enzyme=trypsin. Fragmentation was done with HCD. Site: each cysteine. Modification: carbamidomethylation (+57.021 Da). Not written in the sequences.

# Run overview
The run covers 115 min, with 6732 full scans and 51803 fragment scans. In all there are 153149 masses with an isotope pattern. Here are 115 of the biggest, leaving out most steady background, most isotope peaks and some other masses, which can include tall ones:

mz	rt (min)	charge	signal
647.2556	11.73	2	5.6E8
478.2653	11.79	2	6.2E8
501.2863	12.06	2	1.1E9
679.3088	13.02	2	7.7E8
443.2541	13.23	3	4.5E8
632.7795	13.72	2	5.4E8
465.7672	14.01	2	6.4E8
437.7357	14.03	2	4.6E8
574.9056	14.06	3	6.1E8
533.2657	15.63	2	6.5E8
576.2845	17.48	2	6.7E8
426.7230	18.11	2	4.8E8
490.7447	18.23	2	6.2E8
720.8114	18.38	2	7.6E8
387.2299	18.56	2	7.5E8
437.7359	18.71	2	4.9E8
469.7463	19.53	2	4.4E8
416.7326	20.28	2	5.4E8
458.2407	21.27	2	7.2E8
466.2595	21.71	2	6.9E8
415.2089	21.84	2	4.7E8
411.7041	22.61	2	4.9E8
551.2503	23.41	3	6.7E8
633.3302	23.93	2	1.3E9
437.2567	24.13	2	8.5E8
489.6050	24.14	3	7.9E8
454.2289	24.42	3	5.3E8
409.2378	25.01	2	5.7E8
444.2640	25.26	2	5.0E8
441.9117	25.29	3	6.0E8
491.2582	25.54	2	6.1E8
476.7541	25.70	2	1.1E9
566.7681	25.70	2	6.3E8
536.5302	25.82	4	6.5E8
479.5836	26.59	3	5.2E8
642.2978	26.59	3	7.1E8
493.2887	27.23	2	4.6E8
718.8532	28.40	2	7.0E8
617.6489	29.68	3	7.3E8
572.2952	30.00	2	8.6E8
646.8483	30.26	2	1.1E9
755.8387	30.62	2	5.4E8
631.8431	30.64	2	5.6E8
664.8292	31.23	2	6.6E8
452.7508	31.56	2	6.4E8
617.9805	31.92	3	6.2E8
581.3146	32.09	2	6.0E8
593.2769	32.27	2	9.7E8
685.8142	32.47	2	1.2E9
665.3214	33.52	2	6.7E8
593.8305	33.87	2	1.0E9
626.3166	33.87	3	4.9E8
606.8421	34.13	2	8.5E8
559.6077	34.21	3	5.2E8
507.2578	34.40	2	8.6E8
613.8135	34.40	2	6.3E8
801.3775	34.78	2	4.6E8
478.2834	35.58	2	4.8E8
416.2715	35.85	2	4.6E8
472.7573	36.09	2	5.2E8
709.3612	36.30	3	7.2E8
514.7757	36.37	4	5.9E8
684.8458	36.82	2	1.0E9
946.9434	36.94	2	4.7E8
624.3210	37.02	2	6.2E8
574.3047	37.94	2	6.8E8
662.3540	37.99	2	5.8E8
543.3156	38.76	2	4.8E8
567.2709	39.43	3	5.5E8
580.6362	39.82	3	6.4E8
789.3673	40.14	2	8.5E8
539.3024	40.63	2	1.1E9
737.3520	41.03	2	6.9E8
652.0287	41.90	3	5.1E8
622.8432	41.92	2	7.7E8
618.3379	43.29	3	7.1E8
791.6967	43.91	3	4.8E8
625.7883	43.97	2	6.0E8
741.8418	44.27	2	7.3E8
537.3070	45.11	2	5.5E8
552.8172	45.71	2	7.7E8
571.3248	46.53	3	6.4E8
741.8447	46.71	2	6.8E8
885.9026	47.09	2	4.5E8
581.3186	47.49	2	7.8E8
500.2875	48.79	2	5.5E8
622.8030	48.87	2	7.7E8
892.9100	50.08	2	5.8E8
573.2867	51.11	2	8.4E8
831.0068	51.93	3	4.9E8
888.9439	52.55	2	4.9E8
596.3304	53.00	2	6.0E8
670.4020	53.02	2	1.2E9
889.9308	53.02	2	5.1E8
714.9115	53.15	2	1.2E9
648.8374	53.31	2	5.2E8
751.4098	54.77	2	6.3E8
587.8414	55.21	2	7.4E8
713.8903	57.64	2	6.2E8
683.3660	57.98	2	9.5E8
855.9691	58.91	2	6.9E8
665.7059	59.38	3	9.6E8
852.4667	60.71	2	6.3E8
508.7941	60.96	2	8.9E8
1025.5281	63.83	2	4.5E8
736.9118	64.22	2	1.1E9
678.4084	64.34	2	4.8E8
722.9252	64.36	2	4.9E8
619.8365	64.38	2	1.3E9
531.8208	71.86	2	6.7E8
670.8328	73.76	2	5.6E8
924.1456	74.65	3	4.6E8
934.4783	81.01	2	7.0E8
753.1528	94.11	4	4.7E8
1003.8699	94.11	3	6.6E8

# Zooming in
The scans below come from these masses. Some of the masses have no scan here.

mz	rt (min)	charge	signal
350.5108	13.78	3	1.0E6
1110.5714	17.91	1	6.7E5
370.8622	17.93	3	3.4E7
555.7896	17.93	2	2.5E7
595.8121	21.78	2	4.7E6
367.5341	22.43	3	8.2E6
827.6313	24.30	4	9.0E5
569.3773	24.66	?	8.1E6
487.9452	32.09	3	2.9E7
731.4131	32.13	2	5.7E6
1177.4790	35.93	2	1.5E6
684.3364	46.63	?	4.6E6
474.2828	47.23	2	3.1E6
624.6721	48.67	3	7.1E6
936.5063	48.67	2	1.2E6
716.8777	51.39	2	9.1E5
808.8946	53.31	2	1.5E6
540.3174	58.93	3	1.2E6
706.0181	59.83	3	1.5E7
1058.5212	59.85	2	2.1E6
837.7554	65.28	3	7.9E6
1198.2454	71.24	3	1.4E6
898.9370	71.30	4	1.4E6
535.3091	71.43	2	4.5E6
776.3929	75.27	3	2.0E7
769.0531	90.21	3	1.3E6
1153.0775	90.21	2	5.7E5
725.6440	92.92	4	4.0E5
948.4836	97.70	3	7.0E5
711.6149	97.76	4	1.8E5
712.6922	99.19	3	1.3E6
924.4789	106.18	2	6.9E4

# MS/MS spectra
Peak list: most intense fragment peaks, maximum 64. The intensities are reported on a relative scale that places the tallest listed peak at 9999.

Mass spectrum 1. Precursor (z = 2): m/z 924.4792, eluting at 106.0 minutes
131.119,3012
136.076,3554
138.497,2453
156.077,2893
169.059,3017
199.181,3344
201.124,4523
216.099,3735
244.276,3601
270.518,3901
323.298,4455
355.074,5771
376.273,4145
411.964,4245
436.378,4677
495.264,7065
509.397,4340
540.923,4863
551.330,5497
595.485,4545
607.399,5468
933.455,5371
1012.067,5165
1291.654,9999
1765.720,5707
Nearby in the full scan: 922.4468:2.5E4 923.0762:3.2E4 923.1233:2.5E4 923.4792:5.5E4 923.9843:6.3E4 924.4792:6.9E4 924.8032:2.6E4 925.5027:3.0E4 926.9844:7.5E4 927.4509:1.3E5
Proposed sequence: LSDLQEALDQALNYVR (unlikely, 35%); or another sequence or form (likely, 65%)
Peak labels:
1291.654: y11
201.124: b2
136.076: immonium Y

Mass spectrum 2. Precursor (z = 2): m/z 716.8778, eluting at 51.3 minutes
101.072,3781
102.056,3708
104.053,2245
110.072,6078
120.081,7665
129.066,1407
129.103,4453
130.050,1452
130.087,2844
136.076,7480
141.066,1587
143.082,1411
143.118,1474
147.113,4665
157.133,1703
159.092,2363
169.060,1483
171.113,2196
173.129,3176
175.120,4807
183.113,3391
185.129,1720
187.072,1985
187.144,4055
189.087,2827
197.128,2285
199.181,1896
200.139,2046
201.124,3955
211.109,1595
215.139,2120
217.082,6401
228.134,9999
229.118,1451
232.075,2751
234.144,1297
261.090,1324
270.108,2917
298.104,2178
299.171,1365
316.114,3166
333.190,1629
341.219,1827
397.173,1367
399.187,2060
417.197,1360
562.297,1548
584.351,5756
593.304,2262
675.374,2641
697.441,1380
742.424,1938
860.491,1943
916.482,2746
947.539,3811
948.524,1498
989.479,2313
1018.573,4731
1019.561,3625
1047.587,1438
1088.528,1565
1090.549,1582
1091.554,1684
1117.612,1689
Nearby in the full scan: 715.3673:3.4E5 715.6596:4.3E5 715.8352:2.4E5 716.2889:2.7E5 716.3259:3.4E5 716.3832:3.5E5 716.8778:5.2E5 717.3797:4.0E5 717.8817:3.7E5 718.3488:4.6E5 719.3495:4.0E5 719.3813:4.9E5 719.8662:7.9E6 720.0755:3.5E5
Proposed sequence: EGEVASYIPQLAR (confident, 99%)
Peak labels:
175.120: y1
584.351: y5
697.441: y6
860.491: y7
947.539: y8
1018.573: y9
187.072: b2
316.114: b3
169.060: b2-H2O
298.104: b3-H2O
397.173: b4-H2O
102.056: a1
101.072: immonium Q
136.076: immonium Y

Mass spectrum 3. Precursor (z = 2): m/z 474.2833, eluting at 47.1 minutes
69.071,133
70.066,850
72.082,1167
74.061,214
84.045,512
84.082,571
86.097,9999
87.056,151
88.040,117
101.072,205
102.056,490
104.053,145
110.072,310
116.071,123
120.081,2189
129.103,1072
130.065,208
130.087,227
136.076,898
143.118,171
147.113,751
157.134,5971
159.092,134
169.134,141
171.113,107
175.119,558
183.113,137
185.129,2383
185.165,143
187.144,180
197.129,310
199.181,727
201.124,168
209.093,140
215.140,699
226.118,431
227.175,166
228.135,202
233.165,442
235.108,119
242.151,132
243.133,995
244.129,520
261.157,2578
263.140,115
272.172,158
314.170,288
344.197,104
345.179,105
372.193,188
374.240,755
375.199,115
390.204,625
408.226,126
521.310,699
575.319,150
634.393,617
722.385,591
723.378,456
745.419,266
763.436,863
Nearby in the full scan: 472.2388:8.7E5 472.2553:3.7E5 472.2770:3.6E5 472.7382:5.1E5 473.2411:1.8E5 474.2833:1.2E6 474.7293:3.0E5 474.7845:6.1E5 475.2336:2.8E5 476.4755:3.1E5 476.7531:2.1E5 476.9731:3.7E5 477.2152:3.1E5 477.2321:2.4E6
Proposed sequence: ALELFINK (confident, 99%)
Peak labels:
147.113: y1
261.157: y2
374.240: y3
521.310: y4
634.393: y5
763.436: y6
185.129: b2
314.170: b3
129.103: y1-H2O
130.087: y1-NH3
244.129: y2-NH3
745.419: y6-H2O
157.134: a2
215.140: int LE-CO
228.135: int IN
243.133: int LE
372.193: int ELF-H2O
390.204: int ELF
84.045: immonium E-H2O
84.082: immonium K-NH3
86.097: immonium L/I
87.056: immonium N
102.056: immonium E
120.081: immonium F

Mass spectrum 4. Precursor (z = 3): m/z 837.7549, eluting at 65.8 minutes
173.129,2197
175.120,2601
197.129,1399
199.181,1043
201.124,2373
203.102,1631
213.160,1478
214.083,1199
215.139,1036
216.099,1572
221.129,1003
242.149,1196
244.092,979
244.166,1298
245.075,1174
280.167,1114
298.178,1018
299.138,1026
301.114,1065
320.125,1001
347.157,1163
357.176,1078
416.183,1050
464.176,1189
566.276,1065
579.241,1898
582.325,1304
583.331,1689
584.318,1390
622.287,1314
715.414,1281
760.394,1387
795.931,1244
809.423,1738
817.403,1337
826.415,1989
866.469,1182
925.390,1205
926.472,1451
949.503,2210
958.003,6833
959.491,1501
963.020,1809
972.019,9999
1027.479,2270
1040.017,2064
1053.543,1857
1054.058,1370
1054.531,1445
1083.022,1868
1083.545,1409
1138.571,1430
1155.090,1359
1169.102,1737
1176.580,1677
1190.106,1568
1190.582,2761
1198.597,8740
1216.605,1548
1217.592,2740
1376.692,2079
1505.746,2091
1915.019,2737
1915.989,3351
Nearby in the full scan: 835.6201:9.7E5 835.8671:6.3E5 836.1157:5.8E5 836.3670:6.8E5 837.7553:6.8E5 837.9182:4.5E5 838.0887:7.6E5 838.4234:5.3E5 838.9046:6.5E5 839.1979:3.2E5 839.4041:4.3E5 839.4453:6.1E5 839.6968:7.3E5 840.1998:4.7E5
Proposed sequence: not identified

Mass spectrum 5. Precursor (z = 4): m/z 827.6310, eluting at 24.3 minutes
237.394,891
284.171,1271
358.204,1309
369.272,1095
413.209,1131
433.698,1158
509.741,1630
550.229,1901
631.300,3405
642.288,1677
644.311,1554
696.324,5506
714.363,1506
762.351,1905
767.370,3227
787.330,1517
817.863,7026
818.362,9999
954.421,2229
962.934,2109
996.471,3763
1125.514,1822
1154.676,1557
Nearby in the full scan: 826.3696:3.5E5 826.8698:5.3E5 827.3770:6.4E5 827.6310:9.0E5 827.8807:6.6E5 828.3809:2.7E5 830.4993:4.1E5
Proposed sequence: SAPATSEDHKEDVAQATSEQVETQAPADEHK selected as M+1 (possible, 55%); or another sequence or form (possible, 45%)
Peak labels:
284.171: y2
413.209: y3
696.324: y6
767.370: y7
996.471: y9
1125.514: y10

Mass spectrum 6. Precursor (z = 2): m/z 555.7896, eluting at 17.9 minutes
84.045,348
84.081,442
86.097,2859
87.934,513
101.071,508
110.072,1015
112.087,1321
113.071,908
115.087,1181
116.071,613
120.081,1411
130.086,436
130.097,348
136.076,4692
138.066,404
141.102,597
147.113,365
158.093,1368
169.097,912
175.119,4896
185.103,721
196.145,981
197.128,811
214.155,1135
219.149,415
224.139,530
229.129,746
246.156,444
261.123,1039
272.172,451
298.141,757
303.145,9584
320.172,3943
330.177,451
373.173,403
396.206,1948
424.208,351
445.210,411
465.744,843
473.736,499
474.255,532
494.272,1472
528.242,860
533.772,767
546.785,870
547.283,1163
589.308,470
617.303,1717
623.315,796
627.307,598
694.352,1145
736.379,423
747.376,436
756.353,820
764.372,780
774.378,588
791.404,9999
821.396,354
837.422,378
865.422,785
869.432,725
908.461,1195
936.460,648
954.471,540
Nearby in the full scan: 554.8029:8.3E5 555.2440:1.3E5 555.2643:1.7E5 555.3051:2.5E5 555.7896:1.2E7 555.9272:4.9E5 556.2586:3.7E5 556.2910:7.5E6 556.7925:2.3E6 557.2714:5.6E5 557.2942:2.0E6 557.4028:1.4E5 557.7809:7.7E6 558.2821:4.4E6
Proposed sequence: YRPAEFTAR (confident, 99%)
Peak labels:
175.119: y1
246.156: y2
494.272: y4
623.315: y5
694.352: y6
791.404: y7
396.206: y7++
474.255: y8++
320.172: b2
617.303: b5
764.372: b6
865.422: b7
936.460: b8
158.093: y1-NH3
229.129: y2-NH3
330.177: y3-NH3
774.378: y7-NH3
465.744: y8-NH3++
303.145: b2-NH3
424.208: b7-H2O++
589.308: a5
736.379: a6
837.422: a7
908.461: a8
546.785: precursor-H2O++
141.102: int PA-CO
169.097: int PA
298.141: int PAE
445.210: int PAEF
84.045: immonium E-H2O
112.087: immonium R-NH3
120.081: immonium F
136.076: immonium Y
547.283: precursor-H2O++ iso1

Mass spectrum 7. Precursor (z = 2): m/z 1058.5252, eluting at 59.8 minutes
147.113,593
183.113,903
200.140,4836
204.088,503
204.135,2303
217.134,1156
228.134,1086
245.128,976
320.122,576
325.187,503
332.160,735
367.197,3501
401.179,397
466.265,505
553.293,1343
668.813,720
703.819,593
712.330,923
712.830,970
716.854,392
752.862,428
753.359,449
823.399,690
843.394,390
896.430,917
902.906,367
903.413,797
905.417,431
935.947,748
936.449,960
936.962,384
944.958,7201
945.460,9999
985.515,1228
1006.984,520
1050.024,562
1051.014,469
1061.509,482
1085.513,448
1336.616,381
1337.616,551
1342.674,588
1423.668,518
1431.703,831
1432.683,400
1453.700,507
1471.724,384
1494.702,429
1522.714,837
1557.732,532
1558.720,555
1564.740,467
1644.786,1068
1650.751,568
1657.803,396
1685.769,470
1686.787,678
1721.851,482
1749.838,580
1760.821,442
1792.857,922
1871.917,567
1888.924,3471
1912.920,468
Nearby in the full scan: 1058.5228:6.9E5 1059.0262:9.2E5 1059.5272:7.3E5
Proposed sequence: NIPFSSQEIDRFESVYGK (confident, 99%)
Peak labels:
147.113: y1
204.135: y2
367.197: y3
466.265: y4
553.293: y5
985.515: y8
1342.674: y11
1557.732: y13
1644.786: y14
896.430: y15++
1888.924: y16
944.958: y16++
228.134: b2
325.187: b3
903.413: b8
1650.751: b14
1749.838: b15
1912.920: b16
1453.700: y12-NH3
935.947: y16-H2O++
936.449: y16-NH3++
200.140: a2
1721.851: a15
1050.024: precursor-NH3++
217.134: int PF-CO
245.128: int PF
332.160: int PFS
945.460: y16++ iso1

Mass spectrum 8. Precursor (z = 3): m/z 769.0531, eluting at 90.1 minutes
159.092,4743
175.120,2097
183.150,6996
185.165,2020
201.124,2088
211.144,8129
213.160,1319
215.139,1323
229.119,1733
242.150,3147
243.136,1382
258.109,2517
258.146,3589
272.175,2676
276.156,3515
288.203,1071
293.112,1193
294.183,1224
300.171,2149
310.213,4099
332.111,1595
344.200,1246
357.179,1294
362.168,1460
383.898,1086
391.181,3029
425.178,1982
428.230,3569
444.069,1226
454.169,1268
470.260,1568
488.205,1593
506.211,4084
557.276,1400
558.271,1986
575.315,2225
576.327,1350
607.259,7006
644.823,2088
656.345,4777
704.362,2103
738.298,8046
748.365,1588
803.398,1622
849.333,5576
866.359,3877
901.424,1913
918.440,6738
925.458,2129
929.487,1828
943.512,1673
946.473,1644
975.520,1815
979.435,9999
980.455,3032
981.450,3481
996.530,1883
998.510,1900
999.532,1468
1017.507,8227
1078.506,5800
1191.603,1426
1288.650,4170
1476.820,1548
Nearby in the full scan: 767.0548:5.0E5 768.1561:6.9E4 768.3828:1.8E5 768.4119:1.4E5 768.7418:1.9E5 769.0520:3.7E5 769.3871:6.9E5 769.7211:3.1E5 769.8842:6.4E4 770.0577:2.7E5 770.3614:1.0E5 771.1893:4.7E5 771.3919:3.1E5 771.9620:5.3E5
Proposed sequence: WLQEVFDVPLVIQMTDDEK (confident, 99%)
Peak labels:
276.156: y2
391.181: y3
506.211: y4
607.259: y5
738.298: y6
866.359: y7
979.435: y8
1078.506: y9
1191.603: y10
1288.650: y11
644.823: y11++
300.171: b2
428.230: b3
557.276: b4
656.345: b5
918.440: b7
1017.507: b8
258.146: y2-H2O
488.205: y4-H2O
849.333: y7-NH3
901.424: b7-NH3
272.175: a2
183.150: int PL-CO
185.165: int LV-CO
201.124: int EV-CO
211.144: int PL
213.160: int LV
229.119: int EV
242.150: int LQ
258.109: int QE
310.213: int VPL
332.111: int TDD
357.179: int QEV
470.260: int LQEV
159.092: immonium W

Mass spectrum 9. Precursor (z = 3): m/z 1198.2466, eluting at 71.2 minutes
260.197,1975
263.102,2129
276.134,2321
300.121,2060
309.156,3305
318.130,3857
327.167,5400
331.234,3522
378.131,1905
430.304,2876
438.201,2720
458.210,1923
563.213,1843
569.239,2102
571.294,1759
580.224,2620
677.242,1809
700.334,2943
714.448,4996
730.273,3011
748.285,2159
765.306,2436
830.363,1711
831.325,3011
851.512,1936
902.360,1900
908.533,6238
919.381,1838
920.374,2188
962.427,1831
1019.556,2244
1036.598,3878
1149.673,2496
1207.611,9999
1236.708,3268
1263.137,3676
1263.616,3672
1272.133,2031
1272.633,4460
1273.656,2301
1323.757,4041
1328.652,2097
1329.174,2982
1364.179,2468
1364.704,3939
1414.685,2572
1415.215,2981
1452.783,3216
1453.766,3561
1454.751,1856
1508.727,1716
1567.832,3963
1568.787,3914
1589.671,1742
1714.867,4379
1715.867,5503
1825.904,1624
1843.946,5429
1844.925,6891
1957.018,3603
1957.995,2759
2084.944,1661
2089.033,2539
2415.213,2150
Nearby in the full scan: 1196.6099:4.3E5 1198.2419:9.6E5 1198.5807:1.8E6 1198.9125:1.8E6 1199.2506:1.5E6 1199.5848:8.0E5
Proposed sequence: TTDFDNATALEPTQMLEFDESSIQGHGQVVALK (confident, 99%)
Peak labels:
260.197: y2
331.234: y3
430.304: y4
714.448: y7
851.512: y8
908.533: y9
1036.598: y10
1149.673: y11
1236.708: y12
1323.757: y13
1452.783: y14
1567.832: y15
1714.867: y16
1843.946: y17
1957.018: y18
1207.611: y22++
1272.133: y23++
1328.652: y24++
1364.179: y25++
1414.685: y26++
318.130: b3
580.224: b5
765.306: b7
1019.556: y10-NH3
1825.904: y17-H2O
1263.137: y23-H2O++
1263.616: y23-NH3++
300.121: b3-H2O
677.242: b6-NH3
748.285: b7-NH3
919.381: b9-H2O
920.374: b9-NH3
263.102: int DF
309.156: int PTQ-H2O
327.167: int PTQ
378.131: int DFD
458.210: int PTQM
571.294: int PTQML
700.334: int PTQMLE
1272.633: y23++ iso1
1715.867: y16 iso1

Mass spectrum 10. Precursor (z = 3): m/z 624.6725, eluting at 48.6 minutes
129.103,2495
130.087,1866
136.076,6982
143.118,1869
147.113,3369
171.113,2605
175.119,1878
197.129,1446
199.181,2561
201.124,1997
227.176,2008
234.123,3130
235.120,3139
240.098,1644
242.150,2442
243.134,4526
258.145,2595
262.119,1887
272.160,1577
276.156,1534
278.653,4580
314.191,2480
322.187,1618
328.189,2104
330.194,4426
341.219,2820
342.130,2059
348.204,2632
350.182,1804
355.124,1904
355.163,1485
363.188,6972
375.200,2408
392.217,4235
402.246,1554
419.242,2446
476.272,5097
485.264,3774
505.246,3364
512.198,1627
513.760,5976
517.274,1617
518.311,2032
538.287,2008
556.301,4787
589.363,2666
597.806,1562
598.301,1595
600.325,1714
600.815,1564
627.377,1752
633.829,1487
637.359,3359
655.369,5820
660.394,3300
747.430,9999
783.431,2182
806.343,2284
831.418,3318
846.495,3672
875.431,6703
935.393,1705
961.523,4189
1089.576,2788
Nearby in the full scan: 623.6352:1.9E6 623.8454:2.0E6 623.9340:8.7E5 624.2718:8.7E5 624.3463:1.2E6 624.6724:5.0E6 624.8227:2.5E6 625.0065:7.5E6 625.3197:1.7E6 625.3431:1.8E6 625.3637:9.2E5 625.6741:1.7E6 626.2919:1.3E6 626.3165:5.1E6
Proposed sequence: HPLHAVQQDVSAILSEK (confident, 99%)
Peak labels:
147.113: y1
276.156: y2
363.188: y3
476.272: y4
589.363: y5
660.394: y6
747.430: y7
846.495: y8
961.523: y9
1089.576: y10
235.120: b2
348.204: b3
485.264: b4
243.134: b4++
556.301: b5
278.653: b5++
655.369: b6
328.189: b6++
783.431: b7
392.217: b7++
513.760: b9++
129.103: y1-H2O
130.087: y1-NH3
258.145: y2-H2O
322.187: y6-NH3++
600.815: y11-NH3++
330.194: b3-H2O
538.287: b5-H2O
637.359: b6-H2O
505.246: b9-NH3++
597.806: b11-H2O++
598.301: b11-NH3++
627.377: a6
143.118: int AV-CO
171.113: int AV
199.181: int IL-CO
201.124: int LS
227.176: int IL
272.160: int SAI
419.242: int PLHA
518.311: int PLHAV

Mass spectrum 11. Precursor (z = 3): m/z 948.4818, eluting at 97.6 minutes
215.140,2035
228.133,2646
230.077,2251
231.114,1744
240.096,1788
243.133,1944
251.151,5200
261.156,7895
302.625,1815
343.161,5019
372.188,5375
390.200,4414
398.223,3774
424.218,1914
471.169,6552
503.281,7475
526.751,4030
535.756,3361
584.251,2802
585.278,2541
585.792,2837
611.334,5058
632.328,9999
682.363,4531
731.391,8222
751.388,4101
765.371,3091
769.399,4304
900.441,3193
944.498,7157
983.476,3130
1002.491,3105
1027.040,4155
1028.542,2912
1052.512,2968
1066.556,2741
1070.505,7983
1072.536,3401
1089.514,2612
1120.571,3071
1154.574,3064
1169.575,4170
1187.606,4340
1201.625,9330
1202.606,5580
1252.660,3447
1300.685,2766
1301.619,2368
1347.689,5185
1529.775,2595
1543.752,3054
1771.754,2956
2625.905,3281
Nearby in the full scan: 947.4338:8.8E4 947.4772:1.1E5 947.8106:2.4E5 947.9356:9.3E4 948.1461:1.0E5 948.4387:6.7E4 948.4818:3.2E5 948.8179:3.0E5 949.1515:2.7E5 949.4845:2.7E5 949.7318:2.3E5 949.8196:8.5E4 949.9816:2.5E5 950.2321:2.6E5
Proposed sequence: LHFNVASMTSVLNDIEQNVVELENK (confident, 99%)
Peak labels:
261.156: y2
390.200: y3
503.281: y4
632.328: y5
731.391: y6
944.498: y8
1201.625: y10
1543.752: y13
251.151: b2
398.223: b3
611.334: b5
682.363: b6
769.399: b7
900.441: b8
1187.606: b11
1300.685: b12
765.371: b14++
372.188: y3-H2O
1072.536: y19-H2O++
751.388: b7-H2O
983.476: b9-H2O
1070.505: b10-H2O
535.756: b10-H2O++
1169.575: b11-H2O
585.792: b11-NH3++
215.140: int IE-CO
228.133: int LN
230.077: int ND
243.133: int IE
343.161: int LND

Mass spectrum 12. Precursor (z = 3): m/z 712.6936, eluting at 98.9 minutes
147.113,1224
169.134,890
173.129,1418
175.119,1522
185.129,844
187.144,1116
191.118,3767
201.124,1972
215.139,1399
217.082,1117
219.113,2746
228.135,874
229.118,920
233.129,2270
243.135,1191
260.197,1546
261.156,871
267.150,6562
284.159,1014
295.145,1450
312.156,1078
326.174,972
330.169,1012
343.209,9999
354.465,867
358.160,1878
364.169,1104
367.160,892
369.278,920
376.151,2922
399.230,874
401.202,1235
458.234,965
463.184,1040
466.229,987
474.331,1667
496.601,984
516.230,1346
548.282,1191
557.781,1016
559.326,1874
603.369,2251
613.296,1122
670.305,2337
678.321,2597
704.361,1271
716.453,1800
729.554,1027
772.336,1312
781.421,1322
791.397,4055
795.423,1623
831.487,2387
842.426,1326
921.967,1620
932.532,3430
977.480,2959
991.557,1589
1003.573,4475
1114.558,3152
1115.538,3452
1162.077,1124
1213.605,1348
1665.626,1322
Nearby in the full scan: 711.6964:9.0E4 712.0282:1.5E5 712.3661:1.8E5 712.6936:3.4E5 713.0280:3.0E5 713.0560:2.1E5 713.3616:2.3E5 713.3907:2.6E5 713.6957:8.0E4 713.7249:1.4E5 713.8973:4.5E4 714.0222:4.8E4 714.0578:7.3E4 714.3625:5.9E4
Proposed sequence: FFSAIEDIVHWLGYDPAR (confident, 99%)
Peak labels:
175.119: y1
343.209: y3
458.234: y4
678.321: y6
791.397: y7
977.480: y8
1114.558: y9
557.781: y9++
1213.605: y10
842.426: y14++
295.145: b2
364.169: b3-H2O
548.282: b5-H2O
267.150: a2
358.160: int IED
376.151: int YDP
401.202: int SAIE
Likely interfering peptide: AFIGGLPYDSIATDIETILK, 3+, precursor 713.06. Ions: y1 147.113, b2 219.113, y2 260.197, y4 474.331, b6 559.326, y5 603.369, y6 716.453, y7 831.487, y8 932.532, y9 1003.573

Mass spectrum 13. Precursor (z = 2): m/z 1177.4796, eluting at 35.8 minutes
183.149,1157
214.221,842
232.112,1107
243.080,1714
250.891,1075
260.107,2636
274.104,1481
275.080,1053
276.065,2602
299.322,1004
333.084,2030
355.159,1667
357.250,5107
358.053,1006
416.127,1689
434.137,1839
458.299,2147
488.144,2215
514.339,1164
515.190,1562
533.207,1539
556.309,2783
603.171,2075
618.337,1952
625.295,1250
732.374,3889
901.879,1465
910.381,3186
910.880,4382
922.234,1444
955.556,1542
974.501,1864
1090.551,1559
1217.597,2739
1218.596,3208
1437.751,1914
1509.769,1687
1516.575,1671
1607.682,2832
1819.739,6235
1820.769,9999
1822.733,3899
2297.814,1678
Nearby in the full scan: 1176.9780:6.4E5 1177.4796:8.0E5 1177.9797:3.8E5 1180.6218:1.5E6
Proposed sequence: unassigned
Some peaks fit a peptide that may have been co-isolated: VCDGTPDCDDGADEINCTPIK, 2+, precursor 1176.48. Ions: b2 260.107, y3 357.250, y4 458.299, y6 732.374, y8 974.501, y16 1819.739

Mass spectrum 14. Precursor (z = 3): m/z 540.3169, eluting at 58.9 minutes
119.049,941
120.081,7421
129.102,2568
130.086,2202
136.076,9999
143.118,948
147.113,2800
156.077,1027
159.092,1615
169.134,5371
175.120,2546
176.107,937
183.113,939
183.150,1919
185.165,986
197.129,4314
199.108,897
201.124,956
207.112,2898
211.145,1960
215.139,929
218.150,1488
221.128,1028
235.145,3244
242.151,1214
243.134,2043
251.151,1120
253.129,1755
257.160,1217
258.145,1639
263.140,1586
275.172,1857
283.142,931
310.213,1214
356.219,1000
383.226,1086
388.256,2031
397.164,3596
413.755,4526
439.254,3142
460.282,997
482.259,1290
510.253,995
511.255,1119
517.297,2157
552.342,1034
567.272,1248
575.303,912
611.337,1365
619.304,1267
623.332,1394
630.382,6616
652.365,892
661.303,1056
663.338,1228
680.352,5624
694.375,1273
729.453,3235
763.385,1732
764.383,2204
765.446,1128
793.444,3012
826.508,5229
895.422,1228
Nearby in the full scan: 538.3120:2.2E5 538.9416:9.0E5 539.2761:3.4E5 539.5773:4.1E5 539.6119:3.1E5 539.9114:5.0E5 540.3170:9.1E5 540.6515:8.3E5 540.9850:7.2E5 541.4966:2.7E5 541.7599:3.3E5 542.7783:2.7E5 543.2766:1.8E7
Proposed sequence: VCHLLGLPVIELQK (confident, 99%)
Peak labels:
147.113: y1
275.172: y2
388.256: y3
517.297: y4
630.382: y5
729.453: y6
826.508: y7
413.755: y7++
397.164: b3
510.253: b4
623.332: b5
680.352: b6
793.444: b7
129.102: y1-H2O
130.086: y1-NH3
257.160: y2-H2O
258.145: y2-NH3
356.219: y6-H2O++
482.259: a4
652.365: a6
765.446: a7
310.213: int LPV
439.254: int PVIE
552.342: int PVIEL

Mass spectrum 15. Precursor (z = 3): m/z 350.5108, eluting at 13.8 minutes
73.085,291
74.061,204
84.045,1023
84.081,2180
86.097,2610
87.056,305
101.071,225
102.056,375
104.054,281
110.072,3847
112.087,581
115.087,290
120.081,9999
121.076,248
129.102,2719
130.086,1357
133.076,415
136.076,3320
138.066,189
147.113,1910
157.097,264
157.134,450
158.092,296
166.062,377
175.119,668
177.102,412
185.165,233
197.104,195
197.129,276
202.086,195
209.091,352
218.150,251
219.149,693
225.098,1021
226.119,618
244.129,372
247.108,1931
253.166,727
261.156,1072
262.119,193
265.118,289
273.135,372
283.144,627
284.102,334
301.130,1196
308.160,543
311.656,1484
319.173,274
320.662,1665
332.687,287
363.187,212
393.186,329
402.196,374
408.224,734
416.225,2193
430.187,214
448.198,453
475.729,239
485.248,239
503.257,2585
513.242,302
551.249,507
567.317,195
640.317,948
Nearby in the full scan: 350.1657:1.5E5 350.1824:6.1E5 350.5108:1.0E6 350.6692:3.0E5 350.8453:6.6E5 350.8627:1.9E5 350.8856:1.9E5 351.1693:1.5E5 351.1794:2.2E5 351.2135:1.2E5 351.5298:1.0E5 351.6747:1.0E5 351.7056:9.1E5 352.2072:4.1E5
Proposed sequence: VFYHSPSGR (confident, 99%)
Peak labels:
175.119: y1
319.173: y3
416.225: y4
503.257: y5
640.317: y6
320.662: y6++
402.196: y7++
475.729: y8++
158.092: y1-NH3
485.248: y5-H2O
311.656: y6-H2O++
393.186: y7-H2O++
219.149: a2
197.104: int HS-CO
225.098: int HS
273.135: int YH-CO
301.130: int YH
448.198: int FYH
110.072: immonium H
112.087: immonium R-NH3
120.081: immonium F
136.076: immonium Y

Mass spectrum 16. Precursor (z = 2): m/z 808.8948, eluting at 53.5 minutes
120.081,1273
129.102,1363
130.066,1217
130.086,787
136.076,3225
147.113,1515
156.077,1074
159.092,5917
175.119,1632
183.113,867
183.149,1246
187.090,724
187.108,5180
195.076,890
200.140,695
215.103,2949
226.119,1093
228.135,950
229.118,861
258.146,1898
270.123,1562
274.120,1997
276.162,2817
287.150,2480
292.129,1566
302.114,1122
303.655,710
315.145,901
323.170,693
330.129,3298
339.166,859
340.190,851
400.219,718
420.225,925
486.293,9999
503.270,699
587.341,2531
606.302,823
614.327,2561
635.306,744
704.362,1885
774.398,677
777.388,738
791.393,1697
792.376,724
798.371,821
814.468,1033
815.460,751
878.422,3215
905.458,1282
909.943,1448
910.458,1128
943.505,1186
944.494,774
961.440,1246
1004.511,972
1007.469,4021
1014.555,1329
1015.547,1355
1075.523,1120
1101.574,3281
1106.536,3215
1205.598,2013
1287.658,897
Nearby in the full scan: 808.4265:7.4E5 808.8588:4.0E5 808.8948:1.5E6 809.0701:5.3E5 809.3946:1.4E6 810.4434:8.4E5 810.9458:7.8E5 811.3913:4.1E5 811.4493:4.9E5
Proposed sequence: DVDWSAENLTPIEK (confident, 99%)
Peak labels:
147.113: y1
486.293: y4
587.341: y5
814.468: y7
943.505: y8
1014.555: y9
1101.574: y10
1287.658: y11
215.103: b2
330.129: b3
129.102: y1-H2O
130.086: y1-NH3
258.146: y2-H2O
187.108: a2
340.190: int PIE
159.092: immonium W

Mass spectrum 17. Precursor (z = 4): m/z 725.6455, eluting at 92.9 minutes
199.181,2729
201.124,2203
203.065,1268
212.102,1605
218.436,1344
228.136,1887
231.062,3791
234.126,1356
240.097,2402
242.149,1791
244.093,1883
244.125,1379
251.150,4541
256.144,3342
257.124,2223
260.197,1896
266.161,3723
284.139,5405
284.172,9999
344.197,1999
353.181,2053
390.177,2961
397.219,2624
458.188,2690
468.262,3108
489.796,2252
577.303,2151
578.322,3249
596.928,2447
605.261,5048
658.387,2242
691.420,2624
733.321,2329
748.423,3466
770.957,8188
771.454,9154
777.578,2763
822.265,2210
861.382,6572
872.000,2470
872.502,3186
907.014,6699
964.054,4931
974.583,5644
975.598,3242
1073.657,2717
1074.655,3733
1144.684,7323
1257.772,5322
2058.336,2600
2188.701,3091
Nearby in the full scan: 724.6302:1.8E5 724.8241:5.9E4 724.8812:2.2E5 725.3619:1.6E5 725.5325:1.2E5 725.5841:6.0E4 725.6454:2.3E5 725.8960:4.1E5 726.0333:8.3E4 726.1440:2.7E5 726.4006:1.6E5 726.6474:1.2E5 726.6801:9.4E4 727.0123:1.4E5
Proposed sequence: DDINFQQLIASNPWLAVHLVDLIHK (confident, 99%)
Peak labels:
284.172: y2
242.149: y6+++
974.583: y8
1073.657: y9
1144.684: y10
1257.772: y11
770.957: y13++
907.014: y16++
231.062: b2
458.188: b4
605.261: b5
733.321: b6
861.382: b7
266.161: y2-H2O
203.065: a2
390.177: int NFQ
468.262: int PWLA
771.454: y13++ iso1

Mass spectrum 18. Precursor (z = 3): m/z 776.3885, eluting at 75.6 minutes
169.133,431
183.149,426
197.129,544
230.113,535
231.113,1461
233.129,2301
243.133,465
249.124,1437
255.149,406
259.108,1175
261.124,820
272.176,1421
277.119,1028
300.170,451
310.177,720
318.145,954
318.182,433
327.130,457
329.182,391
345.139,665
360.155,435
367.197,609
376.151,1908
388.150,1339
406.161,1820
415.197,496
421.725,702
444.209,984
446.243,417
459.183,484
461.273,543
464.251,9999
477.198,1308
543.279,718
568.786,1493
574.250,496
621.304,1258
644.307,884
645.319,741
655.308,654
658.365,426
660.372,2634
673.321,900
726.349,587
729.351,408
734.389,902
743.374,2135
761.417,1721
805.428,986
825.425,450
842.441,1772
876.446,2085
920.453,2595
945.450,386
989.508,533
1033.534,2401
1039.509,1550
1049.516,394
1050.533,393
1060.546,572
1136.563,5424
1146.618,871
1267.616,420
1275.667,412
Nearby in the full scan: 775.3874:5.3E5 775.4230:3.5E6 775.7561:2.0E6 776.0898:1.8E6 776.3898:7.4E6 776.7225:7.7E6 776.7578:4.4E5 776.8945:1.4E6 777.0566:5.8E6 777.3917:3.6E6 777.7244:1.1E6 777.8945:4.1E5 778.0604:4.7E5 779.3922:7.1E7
Proposed sequence: WIDTQVVFAMPYDTPVPGYK (confident, 99%)
Peak labels:
310.177: y2
367.197: y3
464.251: y4
660.372: y6
761.417: y7
876.446: y8
1039.509: y9
1136.563: y10
568.786: y10++
1267.616: y11
300.170: b2
415.197: b3
644.307: b5
743.374: b6
842.441: b7
989.508: b8
1060.546: b9
446.243: y4-H2O
726.349: b6-NH3
272.176: a2
169.133: int PV-CO
197.129: int PV
230.113: int TQ
233.129: int PY-CO
261.124: int PY
318.145: int PGY
318.182: int VFA
327.130: int DTQ-H2O
329.182: int TQV
345.139: int DTQ
376.151: int PYD
444.209: int DTQV
477.198: int PYDT
574.250: int PYDTP
673.321: int PYDTPV

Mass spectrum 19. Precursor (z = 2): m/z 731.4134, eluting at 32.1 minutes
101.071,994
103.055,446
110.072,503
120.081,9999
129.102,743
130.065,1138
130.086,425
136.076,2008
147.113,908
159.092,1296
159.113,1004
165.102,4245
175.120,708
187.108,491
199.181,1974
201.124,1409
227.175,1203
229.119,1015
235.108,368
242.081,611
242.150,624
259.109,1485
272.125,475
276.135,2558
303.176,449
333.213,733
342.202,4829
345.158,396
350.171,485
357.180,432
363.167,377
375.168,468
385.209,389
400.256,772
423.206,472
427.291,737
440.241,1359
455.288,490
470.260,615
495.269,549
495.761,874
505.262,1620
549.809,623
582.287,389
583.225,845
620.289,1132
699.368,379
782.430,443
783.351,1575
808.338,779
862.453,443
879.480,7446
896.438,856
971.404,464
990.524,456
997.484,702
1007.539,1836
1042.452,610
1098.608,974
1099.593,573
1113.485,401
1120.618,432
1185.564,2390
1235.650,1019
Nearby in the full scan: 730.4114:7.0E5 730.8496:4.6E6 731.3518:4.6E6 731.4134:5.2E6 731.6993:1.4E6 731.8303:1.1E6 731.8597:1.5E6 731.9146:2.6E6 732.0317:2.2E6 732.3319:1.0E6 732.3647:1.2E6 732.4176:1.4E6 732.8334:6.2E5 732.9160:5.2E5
Proposed sequence: ILDIQPTQIHQR (confident, 99%)
Peak labels:
175.120: y1
303.176: y2
440.241: y3
782.430: y6
879.480: y7
1007.539: y8
1120.618: y9
1235.650: y10
227.175: b2
342.202: b3
455.288: b4
423.206: y3-NH3
862.453: y7-NH3
990.524: y8-NH3
495.269: y8-H2O++
495.761: y8-NH3++
199.181: a2
427.291: a4
470.260: int LDIQ
101.071: immonium Q
110.072: immonium H
Likely interfering peptide: FQSTTLYDGDSVK, 2+, precursor 730.85. Ions: y1 147.113, b2 276.135, y3 333.213, b3 363.167, y5 505.262, y6 620.289, y7 783.351, y8 896.438, y9 997.484, y11 1185.564

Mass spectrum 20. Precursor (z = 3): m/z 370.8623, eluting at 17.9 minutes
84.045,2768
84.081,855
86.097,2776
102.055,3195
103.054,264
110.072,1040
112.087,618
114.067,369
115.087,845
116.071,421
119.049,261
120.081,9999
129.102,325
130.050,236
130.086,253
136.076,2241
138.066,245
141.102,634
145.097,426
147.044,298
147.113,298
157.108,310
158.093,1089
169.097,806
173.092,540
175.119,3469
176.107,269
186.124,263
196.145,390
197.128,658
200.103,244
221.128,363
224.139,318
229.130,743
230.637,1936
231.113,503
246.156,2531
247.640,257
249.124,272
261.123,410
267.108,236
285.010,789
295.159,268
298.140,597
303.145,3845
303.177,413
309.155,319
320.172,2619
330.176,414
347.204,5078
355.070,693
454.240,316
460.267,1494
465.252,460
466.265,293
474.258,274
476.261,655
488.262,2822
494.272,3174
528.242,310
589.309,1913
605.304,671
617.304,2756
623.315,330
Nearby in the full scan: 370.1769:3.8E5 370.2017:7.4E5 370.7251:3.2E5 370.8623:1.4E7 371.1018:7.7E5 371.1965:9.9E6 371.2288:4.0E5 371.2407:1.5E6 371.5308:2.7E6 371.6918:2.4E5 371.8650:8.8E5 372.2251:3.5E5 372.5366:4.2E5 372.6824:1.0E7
Same neutral mass as scan 6, at another charge and at about the same time. Shared peaks include scan 6's b2, b5, y1, y2, y4, y5 and y8++.
Proposed sequence: YRPAEFTAR (confident, 99%)
Peak labels:
175.119: y1
246.156: y2
347.204: y3
494.272: y4
247.640: y4++
623.315: y5
474.258: y8++
320.172: b2
488.262: b4
617.304: b5
309.155: b5++
157.108: y1-H2O
158.093: y1-NH3
229.130: y2-NH3
330.176: y3-NH3
476.261: y4-H2O
605.304: y5-H2O
465.252: y8-H2O++
303.145: b2-NH3
460.267: a4
589.309: a5
141.102: int PA-CO
145.097: int TA-CO
169.097: int PA
173.092: int TA
221.128: int FT-CO
231.113: int FT-H2O
249.124: int FT
298.140: int PAE
454.240: int RPAE
84.045: immonium E-H2O
102.055: immonium E
112.087: immonium R-NH3
120.081: immonium F
136.076: immonium Y

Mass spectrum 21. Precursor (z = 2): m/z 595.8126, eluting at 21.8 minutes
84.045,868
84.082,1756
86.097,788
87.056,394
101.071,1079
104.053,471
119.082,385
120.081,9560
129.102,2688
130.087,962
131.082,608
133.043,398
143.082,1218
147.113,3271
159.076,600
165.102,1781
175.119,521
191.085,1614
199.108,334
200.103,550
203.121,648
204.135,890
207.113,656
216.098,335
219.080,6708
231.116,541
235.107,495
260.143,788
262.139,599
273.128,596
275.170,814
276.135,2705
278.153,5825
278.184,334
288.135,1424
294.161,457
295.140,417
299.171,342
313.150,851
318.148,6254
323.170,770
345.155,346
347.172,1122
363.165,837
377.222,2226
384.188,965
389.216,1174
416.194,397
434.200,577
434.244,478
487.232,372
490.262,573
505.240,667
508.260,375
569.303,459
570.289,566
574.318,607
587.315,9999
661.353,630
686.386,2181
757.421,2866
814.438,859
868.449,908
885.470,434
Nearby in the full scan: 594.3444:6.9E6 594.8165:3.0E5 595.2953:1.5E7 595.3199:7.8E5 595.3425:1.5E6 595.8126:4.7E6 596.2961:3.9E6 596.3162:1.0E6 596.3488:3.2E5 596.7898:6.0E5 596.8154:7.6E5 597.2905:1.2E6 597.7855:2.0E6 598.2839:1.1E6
Proposed sequence: ASFQAVPTNAGK (confident, 99%)
Peak labels:
147.113: y1
204.135: y2
275.170: y3
389.216: y4
490.262: y5
587.315: y6
294.161: y6++
686.386: y7
757.421: y8
885.470: y9
159.076: b2
434.200: b4
505.240: b5
129.102: y1-H2O
130.087: y1-NH3
569.303: y6-H2O
570.289: y6-NH3
868.449: y9-NH3
508.260: y10-NH3++
288.135: b3-H2O
416.194: b4-H2O
487.232: b5-H2O
131.082: a2
278.153: a3
199.108: int PT
200.103: int QA
207.113: int SF-CO
216.098: int TN
235.107: int SF
276.135: int FQ
295.140: int PTN-H2O
299.171: int QAV
313.150: int PTN
345.155: int SFQ-H2O
347.172: int FQA
363.165: int SFQ
384.188: int PTNA
84.045: immonium Q-NH3
84.082: immonium K-NH3
87.056: immonium N
101.071: immonium Q
120.081: immonium F

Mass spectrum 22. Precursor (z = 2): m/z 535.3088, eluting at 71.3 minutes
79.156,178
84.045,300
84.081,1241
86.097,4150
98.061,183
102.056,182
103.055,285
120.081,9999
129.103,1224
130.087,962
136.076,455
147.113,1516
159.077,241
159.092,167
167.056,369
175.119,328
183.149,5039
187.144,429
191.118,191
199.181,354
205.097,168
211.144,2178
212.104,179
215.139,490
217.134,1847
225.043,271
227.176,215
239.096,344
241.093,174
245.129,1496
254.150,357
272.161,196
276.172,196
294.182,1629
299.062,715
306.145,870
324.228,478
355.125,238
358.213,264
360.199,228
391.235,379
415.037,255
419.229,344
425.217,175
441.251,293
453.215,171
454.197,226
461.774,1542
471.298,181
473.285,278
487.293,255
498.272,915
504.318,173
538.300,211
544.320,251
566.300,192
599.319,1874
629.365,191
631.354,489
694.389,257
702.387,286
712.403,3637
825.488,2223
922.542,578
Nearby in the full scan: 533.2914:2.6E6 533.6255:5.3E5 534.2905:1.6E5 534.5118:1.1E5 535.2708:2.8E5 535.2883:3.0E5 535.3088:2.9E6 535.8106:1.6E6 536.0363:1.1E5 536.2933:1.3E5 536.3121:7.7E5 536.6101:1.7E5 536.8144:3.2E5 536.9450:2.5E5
Proposed sequence: FPILTGFFK (confident, 99%)
Peak labels:
147.113: y1
294.182: y2
441.251: y3
498.272: y4
599.319: y5
712.403: y6
825.488: y7
922.542: y8
461.774: y8++
245.129: b2
358.213: b3
471.298: b4
629.365: b6
129.103: y1-H2O
130.087: y1-NH3
276.172: y2-H2O
694.389: y6-H2O
217.134: a2
159.077: int TG
183.149: int PI-CO
187.144: int LT-CO
199.181: int IL-CO
205.097: int GF
211.144: int PI
215.139: int LT
227.176: int IL
254.150: int LTG-H2O
272.161: int LTG
306.145: int TGF
324.228: int PIL
419.229: int LTGF
453.215: int TGFF
84.081: immonium K-NH3
86.097: immonium L/I
120.081: immonium F

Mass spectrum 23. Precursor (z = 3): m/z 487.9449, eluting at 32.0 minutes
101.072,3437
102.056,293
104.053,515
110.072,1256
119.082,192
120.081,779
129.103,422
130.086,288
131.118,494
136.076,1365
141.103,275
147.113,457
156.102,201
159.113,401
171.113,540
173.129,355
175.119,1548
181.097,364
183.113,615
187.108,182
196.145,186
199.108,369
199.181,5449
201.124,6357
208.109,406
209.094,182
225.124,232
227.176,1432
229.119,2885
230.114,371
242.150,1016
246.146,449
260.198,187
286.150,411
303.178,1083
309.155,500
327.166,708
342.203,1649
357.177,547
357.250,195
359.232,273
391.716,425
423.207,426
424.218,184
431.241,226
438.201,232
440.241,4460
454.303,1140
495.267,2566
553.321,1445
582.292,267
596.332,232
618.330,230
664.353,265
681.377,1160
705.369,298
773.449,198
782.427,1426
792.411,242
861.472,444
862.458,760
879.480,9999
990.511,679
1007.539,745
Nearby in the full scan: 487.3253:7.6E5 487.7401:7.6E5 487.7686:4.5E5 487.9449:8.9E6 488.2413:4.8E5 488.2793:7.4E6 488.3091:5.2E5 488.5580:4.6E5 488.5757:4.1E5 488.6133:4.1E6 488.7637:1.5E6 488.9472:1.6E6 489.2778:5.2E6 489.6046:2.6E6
Same neutral mass as scan 19, in a different charge state and at about the same time. Shared peaks include scan 19's b2, b3, y1, y2, y3, y6, y7 and y8.
Proposed sequence: ILDIQPTQIHQR (confident, 99%)
Peak labels:
175.119: y1
303.178: y2
440.241: y3
553.321: y4
681.377: y5
782.427: y6
391.716: y6++
879.480: y7
1007.539: y8
618.330: y10++
227.176: b2
342.203: b3
286.150: y2-NH3
423.207: y3-NH3
664.353: y5-NH3
861.472: y7-H2O
862.458: y7-NH3
431.241: y7-H2O++
990.511: y8-NH3
495.267: y8-H2O++
199.181: a2
171.113: int PT-CO
181.097: int PT-H2O
199.108: int PT
201.124: int LD-CO
229.119: int LD
230.114: int TQ
242.150: int IQ
309.155: int QPT-H2O
327.166: int QPT
357.177: int DIQ
705.369: int PTQIHQ
101.072: immonium Q
110.072: immonium H

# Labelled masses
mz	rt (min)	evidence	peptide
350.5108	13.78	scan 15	VFYHSPSGR
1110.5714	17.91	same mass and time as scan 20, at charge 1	YRPAEFTAR
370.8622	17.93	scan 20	YRPAEFTAR
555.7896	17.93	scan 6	YRPAEFTAR
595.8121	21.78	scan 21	ASFQAVPTNAGK
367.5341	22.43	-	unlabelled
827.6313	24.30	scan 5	SAPATSEDHKEDVAQATSEQVETQAPADEHK selected as M+1 (uncertain)
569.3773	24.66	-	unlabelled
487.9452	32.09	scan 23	ILDIQPTQIHQR
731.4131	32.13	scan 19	ILDIQPTQIHQR
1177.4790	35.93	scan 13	unlabelled
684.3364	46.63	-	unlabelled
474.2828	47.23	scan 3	ALELFINK
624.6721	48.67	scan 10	HPLHAVQQDVSAILSEK
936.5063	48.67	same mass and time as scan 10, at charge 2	HPLHAVQQDVSAILSEK
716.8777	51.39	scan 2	EGEVASYIPQLAR
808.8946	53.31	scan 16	DVDWSAENLTPIEK
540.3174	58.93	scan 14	VCHLLGLPVIELQK
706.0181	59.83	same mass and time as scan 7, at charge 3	NIPFSSQEIDRFESVYGK
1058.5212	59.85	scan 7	NIPFSSQEIDRFESVYGK
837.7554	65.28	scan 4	unlabelled
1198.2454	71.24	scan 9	TTDFDNATALEPTQMLEFDESSIQGHGQVVALK
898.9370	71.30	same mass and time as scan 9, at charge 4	TTDFDNATALEPTQMLEFDESSIQGHGQVVALK
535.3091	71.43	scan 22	FPILTGFFK
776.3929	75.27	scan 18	WIDTQVVFAMPYDTPVPGYK
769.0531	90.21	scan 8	WLQEVFDVPLVIQMTDDEK
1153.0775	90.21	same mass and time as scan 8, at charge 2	WLQEVFDVPLVIQMTDDEK
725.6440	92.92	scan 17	DDINFQQLIASNPWLAVHLVDLIHK
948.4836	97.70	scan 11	LHFNVASMTSVLNDIEQNVVELENK
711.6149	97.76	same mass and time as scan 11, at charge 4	LHFNVASMTSVLNDIEQNVVELENK
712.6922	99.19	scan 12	FFSAIEDIVHWLGYDPAR
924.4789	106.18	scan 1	LSDLQEALDQALNYVR (only a guess)